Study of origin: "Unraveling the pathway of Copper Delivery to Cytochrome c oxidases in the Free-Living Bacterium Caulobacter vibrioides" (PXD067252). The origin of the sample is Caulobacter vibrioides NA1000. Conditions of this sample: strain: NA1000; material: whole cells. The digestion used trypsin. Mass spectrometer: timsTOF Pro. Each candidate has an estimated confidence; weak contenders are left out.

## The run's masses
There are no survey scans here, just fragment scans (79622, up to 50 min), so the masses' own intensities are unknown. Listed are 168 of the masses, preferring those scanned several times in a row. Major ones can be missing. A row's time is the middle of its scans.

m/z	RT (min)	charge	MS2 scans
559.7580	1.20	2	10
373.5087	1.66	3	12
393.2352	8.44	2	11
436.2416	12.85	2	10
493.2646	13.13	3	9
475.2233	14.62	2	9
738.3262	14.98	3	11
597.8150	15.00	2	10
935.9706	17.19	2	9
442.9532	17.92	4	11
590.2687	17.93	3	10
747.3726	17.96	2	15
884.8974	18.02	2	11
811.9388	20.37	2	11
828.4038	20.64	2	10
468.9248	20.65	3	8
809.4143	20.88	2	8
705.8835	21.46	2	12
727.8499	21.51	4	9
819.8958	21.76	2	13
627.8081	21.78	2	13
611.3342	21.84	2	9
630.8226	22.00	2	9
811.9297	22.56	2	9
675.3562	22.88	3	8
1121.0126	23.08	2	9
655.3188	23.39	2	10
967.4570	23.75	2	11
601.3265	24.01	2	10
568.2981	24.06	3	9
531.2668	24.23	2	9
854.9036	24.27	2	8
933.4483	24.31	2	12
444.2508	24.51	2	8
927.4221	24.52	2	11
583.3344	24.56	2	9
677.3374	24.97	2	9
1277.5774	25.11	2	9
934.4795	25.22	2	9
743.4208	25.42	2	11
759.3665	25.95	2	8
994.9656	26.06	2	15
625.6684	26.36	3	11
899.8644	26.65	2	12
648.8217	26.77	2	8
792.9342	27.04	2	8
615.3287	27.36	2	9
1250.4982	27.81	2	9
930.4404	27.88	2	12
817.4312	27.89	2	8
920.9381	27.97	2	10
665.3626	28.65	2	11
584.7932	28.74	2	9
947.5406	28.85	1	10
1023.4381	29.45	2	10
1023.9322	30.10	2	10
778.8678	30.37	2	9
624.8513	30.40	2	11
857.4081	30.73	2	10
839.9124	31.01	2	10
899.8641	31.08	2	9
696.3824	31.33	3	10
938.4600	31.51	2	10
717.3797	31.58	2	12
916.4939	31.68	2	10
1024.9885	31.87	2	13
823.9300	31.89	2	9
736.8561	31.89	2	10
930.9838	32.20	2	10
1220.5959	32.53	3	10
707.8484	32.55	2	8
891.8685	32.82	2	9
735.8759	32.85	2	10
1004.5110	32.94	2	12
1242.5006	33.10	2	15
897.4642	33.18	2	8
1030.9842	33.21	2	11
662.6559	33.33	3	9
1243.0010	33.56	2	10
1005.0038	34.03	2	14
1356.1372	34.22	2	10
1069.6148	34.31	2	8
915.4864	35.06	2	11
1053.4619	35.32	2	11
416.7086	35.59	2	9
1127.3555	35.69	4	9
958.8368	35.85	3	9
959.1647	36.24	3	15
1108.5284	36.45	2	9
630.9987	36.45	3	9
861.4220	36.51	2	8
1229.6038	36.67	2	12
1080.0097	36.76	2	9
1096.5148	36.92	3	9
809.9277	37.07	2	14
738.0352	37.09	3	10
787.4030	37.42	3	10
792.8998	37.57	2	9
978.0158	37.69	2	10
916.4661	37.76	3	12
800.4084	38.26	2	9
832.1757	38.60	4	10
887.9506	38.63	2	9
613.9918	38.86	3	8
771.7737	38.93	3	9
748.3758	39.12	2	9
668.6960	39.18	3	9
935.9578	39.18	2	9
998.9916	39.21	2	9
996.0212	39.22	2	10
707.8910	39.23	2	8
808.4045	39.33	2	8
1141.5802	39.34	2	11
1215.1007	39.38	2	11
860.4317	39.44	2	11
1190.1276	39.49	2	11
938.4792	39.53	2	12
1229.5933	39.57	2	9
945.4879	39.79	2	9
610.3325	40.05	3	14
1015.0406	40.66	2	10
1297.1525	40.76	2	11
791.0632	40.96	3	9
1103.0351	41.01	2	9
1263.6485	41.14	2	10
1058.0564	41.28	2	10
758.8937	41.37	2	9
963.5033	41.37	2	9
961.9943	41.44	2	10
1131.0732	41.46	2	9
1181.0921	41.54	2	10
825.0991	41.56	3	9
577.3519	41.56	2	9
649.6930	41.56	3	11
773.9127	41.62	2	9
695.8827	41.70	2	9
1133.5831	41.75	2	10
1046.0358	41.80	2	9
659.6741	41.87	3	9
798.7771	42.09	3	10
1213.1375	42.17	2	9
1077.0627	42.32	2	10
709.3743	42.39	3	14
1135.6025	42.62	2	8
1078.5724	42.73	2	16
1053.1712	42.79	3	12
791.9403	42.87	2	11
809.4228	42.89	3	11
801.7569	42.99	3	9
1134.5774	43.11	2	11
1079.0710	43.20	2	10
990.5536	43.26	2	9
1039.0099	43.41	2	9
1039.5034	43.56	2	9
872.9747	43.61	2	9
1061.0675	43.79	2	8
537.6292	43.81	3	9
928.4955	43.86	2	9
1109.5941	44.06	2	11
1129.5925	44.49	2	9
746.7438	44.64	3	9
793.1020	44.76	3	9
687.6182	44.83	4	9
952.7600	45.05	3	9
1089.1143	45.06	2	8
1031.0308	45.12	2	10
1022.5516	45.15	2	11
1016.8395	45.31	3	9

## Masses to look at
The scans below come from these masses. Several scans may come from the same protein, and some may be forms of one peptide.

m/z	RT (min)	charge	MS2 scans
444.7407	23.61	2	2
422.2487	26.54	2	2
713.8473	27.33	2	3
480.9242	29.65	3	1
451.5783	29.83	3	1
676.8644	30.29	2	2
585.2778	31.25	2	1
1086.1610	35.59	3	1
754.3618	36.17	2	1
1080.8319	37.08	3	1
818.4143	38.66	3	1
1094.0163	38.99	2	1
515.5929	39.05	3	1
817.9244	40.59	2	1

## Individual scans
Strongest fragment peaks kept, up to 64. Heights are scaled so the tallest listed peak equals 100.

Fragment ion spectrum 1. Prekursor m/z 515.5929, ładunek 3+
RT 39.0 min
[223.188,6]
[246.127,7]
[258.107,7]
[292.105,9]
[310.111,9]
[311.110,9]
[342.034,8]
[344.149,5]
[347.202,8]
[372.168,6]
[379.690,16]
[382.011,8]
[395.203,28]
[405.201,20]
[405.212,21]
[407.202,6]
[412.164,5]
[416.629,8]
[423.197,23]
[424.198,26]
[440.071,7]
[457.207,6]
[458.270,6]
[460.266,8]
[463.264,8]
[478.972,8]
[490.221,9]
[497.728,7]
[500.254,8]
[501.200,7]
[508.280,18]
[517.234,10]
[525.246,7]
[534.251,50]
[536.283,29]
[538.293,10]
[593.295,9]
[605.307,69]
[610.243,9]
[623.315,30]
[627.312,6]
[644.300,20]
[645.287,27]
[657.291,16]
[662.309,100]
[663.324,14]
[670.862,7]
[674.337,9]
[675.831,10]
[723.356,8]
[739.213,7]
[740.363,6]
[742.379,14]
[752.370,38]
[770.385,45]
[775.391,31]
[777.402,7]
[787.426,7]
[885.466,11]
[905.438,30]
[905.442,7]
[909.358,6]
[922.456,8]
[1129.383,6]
ID: HGDIISFLQETER
Estimated confidence: 0.99
From: DNA primase (dnaG, A0A0H3CCD7)
Fragment ions: 662.309 = y5; 605.307 = b6-18; 534.251 = y4; 770.385 = b7; 752.370 = b7-18; 775.391 = y6; 623.315 = b6; 905.438 = y7-17; 536.283 = b5; 395.203 = a4; 645.287 = y5-17; 423.197 = b4; 405.212 = y3; 644.300 = y5-18; 379.690 = y6-17(2+); 517.234 = y4-17; 310.111 = b3; 292.105 = b3-18; 922.456 = y7; 258.107 = QE internal

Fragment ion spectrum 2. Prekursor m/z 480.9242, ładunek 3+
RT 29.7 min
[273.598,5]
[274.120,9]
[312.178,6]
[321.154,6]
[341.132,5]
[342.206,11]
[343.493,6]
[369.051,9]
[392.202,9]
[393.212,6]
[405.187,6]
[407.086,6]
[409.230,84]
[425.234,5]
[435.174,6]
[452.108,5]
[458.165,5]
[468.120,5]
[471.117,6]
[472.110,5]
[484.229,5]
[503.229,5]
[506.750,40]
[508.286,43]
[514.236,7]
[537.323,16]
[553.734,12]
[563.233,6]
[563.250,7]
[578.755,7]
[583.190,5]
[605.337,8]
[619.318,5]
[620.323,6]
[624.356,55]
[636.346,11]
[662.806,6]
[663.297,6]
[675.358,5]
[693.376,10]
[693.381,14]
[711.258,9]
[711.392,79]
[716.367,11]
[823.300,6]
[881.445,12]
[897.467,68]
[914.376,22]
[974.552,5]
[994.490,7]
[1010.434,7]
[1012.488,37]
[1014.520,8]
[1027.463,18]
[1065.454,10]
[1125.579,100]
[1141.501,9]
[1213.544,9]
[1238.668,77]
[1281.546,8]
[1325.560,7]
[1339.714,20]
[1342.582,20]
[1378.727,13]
ID: TTLLDWSSKPHR
Estimated confidence: 0.99
From: Lipoprotein (CCNA_03168, A0A0H3CE45)
Fragment ions: 1125.579 = y9; 409.230 = y3; 711.392 = y6; 1238.668 = y10; 897.467 = y7; 624.356 = y5; 506.750 = y8(2+); 1012.488 = y8; 1339.714 = y11; 537.323 = y4; 693.381 = y6-18; 274.120 = WS internal; 392.202 = y3-17; 1014.520 = b9-18; 994.490 = y8-18; 312.178 = y2

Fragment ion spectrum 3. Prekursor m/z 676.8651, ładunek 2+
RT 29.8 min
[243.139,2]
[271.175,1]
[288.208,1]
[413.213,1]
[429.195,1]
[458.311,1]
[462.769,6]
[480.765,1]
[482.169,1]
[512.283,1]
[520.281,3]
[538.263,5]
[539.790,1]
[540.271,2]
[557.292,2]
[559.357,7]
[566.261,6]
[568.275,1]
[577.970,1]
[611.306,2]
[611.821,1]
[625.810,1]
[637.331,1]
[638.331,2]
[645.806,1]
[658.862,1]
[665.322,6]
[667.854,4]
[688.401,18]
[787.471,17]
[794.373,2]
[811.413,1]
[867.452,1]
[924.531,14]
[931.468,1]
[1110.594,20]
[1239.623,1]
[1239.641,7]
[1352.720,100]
ID: LEADHVETGLLR
Estimated confidence: 0.99
From: DNA primase (dnaG, A0A0H3CCD7)
Fragment ions: 1352.720 = prec; 1110.594 = y10; 688.401 = y6; 787.471 = y7; 924.531 = y8; 1239.641 = y11; 559.357 = y5; 566.261 = b5; 462.769 = y8(2+); 665.322 = b6; 538.263 = a5; 667.854 = prec-18(2+); 520.281 = y9(2+); 794.373 = b7; 243.139 = b2; 271.175 = y2-17; 637.331 = a6; 429.195 = b4; 288.208 = y2; 458.311 = y4

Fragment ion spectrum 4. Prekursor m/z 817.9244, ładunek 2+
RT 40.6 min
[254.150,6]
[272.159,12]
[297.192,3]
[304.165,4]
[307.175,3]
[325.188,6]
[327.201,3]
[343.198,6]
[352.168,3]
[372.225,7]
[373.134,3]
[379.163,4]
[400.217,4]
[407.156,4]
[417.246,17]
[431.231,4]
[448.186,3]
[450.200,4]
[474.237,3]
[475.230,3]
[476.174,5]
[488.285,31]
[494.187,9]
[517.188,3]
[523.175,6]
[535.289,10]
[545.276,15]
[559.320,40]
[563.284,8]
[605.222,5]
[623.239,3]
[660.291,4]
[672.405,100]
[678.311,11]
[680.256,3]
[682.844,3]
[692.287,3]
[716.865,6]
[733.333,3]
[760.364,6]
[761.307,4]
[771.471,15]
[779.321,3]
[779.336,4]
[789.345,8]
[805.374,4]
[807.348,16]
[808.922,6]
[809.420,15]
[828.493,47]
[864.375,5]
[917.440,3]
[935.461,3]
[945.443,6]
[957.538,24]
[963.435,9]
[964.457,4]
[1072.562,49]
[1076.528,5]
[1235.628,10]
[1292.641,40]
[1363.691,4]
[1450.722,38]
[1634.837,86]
ID: LASAGYDEGVLAALER
Estimated confidence: 0.99
From: DNA primase (dnaG, A0A0H3CCD7)
Fragment ions: 672.405 = y6; 1634.837 = prec; 1072.562 = y10; 828.493 = y8; 1292.641 = y12; 559.320 = y5; 1450.722 = y14; 488.285 = y4; 957.538 = y9; 417.246 = y3; 807.348 = b8; 809.420 = prec-17(2+); 771.471 = y7; 545.276 = b6-18; 272.159 = b3; 678.311 = b7; 535.289 = a6; 1235.628 = y11; 963.435 = b10; 563.284 = b6; 789.345 = b8-18; 372.225 = a5; 808.922 = prec-18(2+); 325.188 = b4-18; 343.198 = b4; 716.865 = y14-18(2+); 945.443 = b10-18; 254.150 = b3-18; 864.375 = b9; 1076.528 = b11; 1363.691 = y13; 379.163 = SAGY internal; 400.217 = b5; 304.165 = y2; 660.291 = b7-18; 407.156 = AGYD internal

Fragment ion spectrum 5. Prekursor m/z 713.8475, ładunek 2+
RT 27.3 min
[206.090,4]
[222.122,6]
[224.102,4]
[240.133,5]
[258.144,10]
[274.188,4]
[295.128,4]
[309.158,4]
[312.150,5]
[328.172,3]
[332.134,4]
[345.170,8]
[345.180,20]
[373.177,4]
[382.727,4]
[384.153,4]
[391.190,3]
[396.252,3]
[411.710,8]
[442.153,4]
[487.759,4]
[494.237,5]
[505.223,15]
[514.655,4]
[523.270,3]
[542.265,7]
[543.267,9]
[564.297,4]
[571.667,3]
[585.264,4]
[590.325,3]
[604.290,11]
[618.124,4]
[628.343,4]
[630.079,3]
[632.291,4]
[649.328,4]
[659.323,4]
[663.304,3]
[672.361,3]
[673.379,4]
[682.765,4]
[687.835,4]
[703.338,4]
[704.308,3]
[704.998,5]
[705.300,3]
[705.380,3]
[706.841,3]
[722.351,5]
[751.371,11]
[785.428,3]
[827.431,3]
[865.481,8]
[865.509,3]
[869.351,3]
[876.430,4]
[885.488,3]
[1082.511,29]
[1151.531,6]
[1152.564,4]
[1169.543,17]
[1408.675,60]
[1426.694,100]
ID: EKSPSFFVNDEK
Estimated confidence: 0.99
From: DNA primase (dnaG, A0A0H3CCD7)
Fragment ions: 1082.511 = y9; 1169.543 = y10; 505.223 = y4; 604.290 = y5; 258.144 = b2; 1151.531 = b10; 240.133 = b2-18; 649.328 = y11(2+)

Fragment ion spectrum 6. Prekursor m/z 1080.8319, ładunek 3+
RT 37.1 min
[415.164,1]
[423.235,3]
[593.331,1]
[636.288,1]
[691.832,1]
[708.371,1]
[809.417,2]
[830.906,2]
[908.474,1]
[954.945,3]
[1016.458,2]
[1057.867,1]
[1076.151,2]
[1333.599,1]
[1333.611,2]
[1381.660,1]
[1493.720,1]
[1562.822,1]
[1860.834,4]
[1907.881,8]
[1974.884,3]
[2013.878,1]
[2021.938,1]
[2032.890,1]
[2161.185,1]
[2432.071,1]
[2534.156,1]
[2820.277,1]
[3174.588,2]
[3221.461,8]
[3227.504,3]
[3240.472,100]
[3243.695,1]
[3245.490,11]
ID: GYC(cam)VRPASQEANPGMELNGGDEVTDAVFTR
Estimated confidence: 0.90
From: Lipoprotein (CCNA_03168, A0A0H3CE45)
Fragment ions: 3240.472 = prec; 1907.881 = y18; 1860.834 = b17; 423.235 = y3; 1974.884 = b18; 809.417 = y7; 1016.458 = b19(2+); 2013.878 = b19-18; 636.288 = b5; 2021.938 = y19; 593.331 = y5; 2432.071 = b23; 1493.720 = y14; 708.371 = y6; 1333.599 = b12; 908.474 = y8

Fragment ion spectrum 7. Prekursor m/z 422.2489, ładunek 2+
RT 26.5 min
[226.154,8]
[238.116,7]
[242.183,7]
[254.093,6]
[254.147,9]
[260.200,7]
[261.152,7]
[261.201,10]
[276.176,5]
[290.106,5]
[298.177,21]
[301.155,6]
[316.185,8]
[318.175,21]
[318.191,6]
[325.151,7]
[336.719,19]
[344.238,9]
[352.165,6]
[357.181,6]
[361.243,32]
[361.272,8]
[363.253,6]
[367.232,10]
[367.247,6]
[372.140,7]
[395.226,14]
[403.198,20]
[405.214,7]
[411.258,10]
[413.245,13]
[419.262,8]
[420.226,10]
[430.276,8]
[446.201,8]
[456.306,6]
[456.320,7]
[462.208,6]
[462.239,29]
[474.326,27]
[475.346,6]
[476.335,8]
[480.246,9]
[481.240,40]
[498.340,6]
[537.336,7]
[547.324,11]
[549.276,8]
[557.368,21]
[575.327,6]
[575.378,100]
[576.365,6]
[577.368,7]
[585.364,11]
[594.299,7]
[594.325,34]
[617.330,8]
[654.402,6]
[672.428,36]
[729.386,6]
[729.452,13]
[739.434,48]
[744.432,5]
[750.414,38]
ID: NGPTLTLK
Estimated confidence: 0.99
From: Lipoprotein (CCNA_03168, A0A0H3CE45)
Fragment ions: 575.378 = y5; 672.428 = y6; 361.243 = y3; 474.326 = y4; 557.368 = y5-18; 298.177 = TLT-18 internal; 336.719 = y6(2+); 413.245 = prec-18(2+); 729.452 = y7; 316.185 = TLT internal; 260.200 = y2; 456.320 = y4-18; 352.165 = b4-18

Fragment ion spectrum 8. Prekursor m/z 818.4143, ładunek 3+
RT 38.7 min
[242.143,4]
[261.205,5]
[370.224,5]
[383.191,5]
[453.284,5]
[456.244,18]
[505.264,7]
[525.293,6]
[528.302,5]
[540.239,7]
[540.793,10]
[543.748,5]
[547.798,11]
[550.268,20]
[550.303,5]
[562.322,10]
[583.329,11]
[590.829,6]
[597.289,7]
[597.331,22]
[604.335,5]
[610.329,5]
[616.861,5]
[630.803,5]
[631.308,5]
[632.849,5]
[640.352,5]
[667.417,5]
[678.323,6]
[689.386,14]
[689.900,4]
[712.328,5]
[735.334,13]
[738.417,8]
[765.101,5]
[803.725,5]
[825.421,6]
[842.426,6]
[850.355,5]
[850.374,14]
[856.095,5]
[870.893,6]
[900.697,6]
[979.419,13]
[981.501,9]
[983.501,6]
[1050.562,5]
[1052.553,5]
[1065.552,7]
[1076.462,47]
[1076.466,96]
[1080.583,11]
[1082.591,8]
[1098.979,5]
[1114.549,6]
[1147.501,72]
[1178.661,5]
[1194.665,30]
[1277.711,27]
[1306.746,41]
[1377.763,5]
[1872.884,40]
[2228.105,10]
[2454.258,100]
ID: GAKPGDLVDAGVLIAPEDGGAPYDR
Estimated confidence: 0.90
From: DNA primase (dnaG, A0A0H3CCD7)
Fragment ions: 1147.501 = y11; 1076.462 = y10; 1306.746 = b14; 597.331 = b13(2+); 550.268 = y4; 689.386 = b15(2+); 850.374 = y8; 735.334 = y7; 979.419 = y9; 1080.583 = b12; 540.793 = b12(2+); 981.501 = b11; 738.417 = b8; 597.289 = PGDLVD internal; 678.323 = y6; 631.308 = y12(2+)+i; 1377.763 = b15; 630.803 = y12(2+); 383.191 = PGDL internal

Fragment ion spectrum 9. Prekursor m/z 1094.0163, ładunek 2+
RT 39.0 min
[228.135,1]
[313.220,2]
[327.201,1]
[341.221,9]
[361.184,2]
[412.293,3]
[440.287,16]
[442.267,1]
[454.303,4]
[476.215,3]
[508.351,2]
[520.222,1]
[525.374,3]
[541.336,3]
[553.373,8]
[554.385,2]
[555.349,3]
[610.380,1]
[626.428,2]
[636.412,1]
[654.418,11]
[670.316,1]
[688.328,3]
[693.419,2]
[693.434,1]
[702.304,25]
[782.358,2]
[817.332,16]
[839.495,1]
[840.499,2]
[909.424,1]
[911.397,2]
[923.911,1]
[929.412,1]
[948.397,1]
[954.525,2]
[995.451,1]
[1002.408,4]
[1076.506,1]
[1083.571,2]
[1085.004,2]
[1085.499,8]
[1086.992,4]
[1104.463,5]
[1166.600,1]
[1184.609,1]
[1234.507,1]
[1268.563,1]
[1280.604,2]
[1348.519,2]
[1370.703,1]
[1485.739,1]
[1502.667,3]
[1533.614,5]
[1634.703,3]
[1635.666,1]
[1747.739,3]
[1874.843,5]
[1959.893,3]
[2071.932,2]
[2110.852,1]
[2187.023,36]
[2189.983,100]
ID: GAVLVITGQDETWDPEDDAR
Estimated confidence: 0.99
From: Lipoprotein (CCNA_03168, A0A0H3CE45)
Fragment ions: 2187.023 = prec; 702.304 = y6; 440.287 = b5; 817.332 = y7; 654.418 = b7; 341.221 = b4; 1085.499 = prec-17(2+); 553.373 = b6; 1104.463 = y9; 1533.614 = y13; 1959.893 = y17; 412.293 = a5; 1747.739 = y15; 476.215 = y4; 525.374 = a6; 954.525 = b10; 1085.004 = prec-18(2+); 361.184 = y3; 1083.571 = b11; 626.428 = a7; 1348.519 = y11; 839.495 = b9; 1370.703 = b13; 636.412 = b7-18; 228.135 = b3; 1184.609 = b12; 693.434 = b8-18; 1485.739 = b14; 923.911 = y16(2+); 1166.600 = b12-18

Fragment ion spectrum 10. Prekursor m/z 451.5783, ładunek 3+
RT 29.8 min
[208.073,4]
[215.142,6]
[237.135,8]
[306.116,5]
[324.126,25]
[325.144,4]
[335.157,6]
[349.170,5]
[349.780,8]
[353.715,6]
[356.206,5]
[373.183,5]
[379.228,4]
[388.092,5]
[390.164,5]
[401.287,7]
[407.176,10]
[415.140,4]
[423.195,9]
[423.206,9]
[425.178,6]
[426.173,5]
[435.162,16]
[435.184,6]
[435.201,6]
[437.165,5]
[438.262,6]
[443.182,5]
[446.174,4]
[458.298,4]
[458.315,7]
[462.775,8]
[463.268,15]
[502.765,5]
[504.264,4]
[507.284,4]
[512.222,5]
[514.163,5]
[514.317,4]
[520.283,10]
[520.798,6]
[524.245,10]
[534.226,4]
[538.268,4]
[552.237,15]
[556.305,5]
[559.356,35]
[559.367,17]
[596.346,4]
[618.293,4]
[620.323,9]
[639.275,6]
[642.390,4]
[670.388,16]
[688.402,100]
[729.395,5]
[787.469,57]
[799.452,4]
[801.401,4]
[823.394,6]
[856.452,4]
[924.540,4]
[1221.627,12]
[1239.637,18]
The same neutral mass as scan 3, at another charge and at about the same time. Recurring here: that scan's y4, y5, y6, y7, y8, y8(2+), y9(2+) and y11.
ID: LEADHVETGLLR
Estimated confidence: 0.99
From: DNA primase (dnaG, A0A0H3CCD7)
Fragment ions: 688.402 = y6; 787.469 = y7; 559.356 = y5; 1239.637 = y11; 670.388 = y6-18; 1221.627 = y11-18; 520.283 = y9(2+); 620.323 = y11(2+); 237.135 = HV internal; 462.775 = y8(2+); 401.287 = y3; 458.315 = y4; 215.142 = a2; 924.540 = y8

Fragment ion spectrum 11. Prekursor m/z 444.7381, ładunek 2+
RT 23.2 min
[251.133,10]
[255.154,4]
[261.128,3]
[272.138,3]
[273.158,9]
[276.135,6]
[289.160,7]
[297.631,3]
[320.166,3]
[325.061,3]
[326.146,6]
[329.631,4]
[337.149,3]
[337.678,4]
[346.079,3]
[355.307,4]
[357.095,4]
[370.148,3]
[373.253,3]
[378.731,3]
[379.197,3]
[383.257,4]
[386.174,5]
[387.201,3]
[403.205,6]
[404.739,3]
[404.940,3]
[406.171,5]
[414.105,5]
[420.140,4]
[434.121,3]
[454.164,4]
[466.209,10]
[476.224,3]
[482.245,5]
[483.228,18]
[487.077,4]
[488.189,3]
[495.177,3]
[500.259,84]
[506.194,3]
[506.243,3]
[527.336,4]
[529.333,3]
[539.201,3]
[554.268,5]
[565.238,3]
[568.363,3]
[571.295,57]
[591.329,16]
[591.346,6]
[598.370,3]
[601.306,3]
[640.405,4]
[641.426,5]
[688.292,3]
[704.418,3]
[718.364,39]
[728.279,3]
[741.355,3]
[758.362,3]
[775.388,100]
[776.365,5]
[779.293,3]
ID: IGFAPNNR
Estimated confidence: 0.99
From: DNA primase (dnaG, A0A0H3CCD7)
Fragment ions: 775.388 = y7; 500.259 = y4; 571.295 = y5; 718.364 = y6; 483.228 = y4-17; 289.160 = y2; 403.205 = y3; 326.146 = PNN internal; 276.135 = GFA internal; 482.245 = y4-18; 386.174 = y3-17; 554.268 = y5-17; 758.362 = y7-17; 272.138 = y2-17

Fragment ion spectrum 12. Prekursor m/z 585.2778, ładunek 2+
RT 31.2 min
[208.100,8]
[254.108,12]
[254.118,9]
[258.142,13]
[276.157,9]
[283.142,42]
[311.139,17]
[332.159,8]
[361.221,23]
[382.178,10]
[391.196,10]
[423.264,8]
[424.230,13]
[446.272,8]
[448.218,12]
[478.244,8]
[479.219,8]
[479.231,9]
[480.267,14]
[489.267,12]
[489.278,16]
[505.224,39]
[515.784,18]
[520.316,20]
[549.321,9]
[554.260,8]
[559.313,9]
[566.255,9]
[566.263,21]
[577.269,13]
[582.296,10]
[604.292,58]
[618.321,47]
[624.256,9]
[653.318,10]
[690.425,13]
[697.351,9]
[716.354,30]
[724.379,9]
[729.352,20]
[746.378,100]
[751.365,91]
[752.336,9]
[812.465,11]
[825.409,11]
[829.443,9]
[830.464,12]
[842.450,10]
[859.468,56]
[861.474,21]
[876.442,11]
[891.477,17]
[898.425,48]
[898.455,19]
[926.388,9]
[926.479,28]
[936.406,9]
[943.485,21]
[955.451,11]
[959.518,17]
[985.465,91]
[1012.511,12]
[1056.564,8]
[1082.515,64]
Relative to scan 5, the neutral mass is about 257.14 Da lighter. Shared peaks include that scan's y4, y5 and y9.
ID: SPSFFVNDEK
Estimated confidence: 0.99
From: DNA primase (dnaG, A0A0H3CCD7)
Fragment ions: 751.365 = y6; 985.465 = y8; 1082.515 = y9; 604.292 = y5; 898.425 = y7; 505.224 = y4; 566.263 = b5; 258.142 = y2-18; 382.178 = SFF internal; 479.231 = PSFF internal; 254.118 = b3-18; 276.157 = y2; 332.159 = PSF internal

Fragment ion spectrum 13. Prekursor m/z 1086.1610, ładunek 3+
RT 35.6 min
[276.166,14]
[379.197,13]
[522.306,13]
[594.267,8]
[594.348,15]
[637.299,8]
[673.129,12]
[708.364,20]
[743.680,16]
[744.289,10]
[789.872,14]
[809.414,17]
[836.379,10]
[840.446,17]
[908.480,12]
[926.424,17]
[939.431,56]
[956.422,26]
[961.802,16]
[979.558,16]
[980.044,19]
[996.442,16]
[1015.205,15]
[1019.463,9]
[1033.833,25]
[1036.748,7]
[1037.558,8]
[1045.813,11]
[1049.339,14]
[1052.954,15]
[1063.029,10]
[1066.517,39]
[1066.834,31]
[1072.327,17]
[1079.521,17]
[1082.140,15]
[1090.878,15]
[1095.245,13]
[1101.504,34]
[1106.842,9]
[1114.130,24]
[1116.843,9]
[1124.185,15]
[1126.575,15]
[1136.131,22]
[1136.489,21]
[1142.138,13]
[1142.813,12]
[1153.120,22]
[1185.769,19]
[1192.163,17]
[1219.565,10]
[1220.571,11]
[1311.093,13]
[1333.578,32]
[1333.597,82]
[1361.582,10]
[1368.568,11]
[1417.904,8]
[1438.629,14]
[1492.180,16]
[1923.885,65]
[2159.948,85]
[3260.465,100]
Against scan 6, the neutral mass is about 15.99 Da heavier. Shared peaks include that scan's b12, y6, y7 and y8. Shifted by that mass: that scan's y18 to 1923.885.
ID: GYC(cam)VRPASQEANPGM(ox)ELNGGDEVTDAVFTR
Estimated confidence: 0.90
From: Lipoprotein (CCNA_03168, A0A0H3CE45)
Fragment ions: 1333.597 = b12; 1923.885 = y18; 708.364 = y6; 809.414 = y7; 1052.954 = b20(2+); 276.166 = y2; 522.306 = y4; 1311.093 = y25(2+); 908.480 = y8; 1220.571 = b11+i; 1219.565 = b11; 1019.463 = b9

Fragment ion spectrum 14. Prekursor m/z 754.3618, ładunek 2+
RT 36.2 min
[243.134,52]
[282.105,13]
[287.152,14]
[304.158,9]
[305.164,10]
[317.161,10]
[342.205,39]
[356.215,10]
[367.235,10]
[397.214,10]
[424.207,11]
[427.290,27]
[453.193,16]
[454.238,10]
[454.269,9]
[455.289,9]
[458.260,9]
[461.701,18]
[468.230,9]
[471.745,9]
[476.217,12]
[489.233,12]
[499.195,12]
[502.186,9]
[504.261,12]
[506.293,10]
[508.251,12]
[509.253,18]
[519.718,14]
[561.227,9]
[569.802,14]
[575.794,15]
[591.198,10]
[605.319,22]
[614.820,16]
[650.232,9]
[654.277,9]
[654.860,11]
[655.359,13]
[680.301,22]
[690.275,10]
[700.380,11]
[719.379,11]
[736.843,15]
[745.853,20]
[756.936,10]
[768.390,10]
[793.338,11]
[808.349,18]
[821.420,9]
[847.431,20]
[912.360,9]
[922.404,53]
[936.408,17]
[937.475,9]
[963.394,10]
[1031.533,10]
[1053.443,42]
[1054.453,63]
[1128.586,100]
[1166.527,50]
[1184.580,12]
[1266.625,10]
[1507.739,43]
ID: IEVLMNQGFGDER
Estimated confidence: 0.99
From: DNA primase (dnaG, A0A0H3CCD7)
Fragment ions: 922.404 = y8; 243.134 = b2; 1166.527 = y10; 1053.443 = y9; 342.205 = b3; 427.290 = a4; 680.301 = y6; 745.853 = prec-17(2+); 461.701 = y8(2+); 808.349 = y7; 453.193 = y8-17(2+); 476.217 = y4; 700.380 = b6; 304.158 = y2; 455.289 = b4

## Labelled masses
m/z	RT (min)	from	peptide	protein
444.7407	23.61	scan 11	IGFAPNNR	dnaG
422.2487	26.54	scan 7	NGPTLTLK	Lipoprotein (A0A0H3CE45)
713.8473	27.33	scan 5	EKSPSFFVNDEK	dnaG
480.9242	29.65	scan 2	TTLLDWSSKPHR	Lipoprotein (A0A0H3CE45)
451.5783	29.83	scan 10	LEADHVETGLLR	dnaG
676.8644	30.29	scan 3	LEADHVETGLLR	dnaG
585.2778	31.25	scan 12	SPSFFVNDEK	dnaG
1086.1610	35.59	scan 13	GYC(cam)VRPASQEANPGM(ox)ELNGGDEVTDAVFTR	Lipoprotein (A0A0H3CE45)
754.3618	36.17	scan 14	IEVLMNQGFGDER	dnaG
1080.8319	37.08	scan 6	GYC(cam)VRPASQEANPGMELNGGDEVTDAVFTR	Lipoprotein (A0A0H3CE45)
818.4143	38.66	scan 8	GAKPGDLVDAGVLIAPEDGGAPYDR	dnaG
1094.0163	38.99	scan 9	GAVLVITGQDETWDPEDDAR	Lipoprotein (A0A0H3CE45)
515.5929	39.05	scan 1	HGDIISFLQETER	dnaG
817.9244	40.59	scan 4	LASAGYDEGVLAALER	dnaG

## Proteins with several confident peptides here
- Scans 1, 3, 4, 5, 8, 10, 11, 12 and 14: 8 peptides of DNA primase (dnaG, A0A0H3CCD7). These scans cover residues 43-54, 65-77, 154-161, 172-196, 500-512, 525-536 and 539-554 of its 643 residues.
- Scans 2, 6, 7, 9 and 13: 4 peptides of Lipoprotein (CCNA_03168, A0A0H3CE45). These scans cover residues 81-88, 158-177, 180-191 and 212-241 of its 283 residues.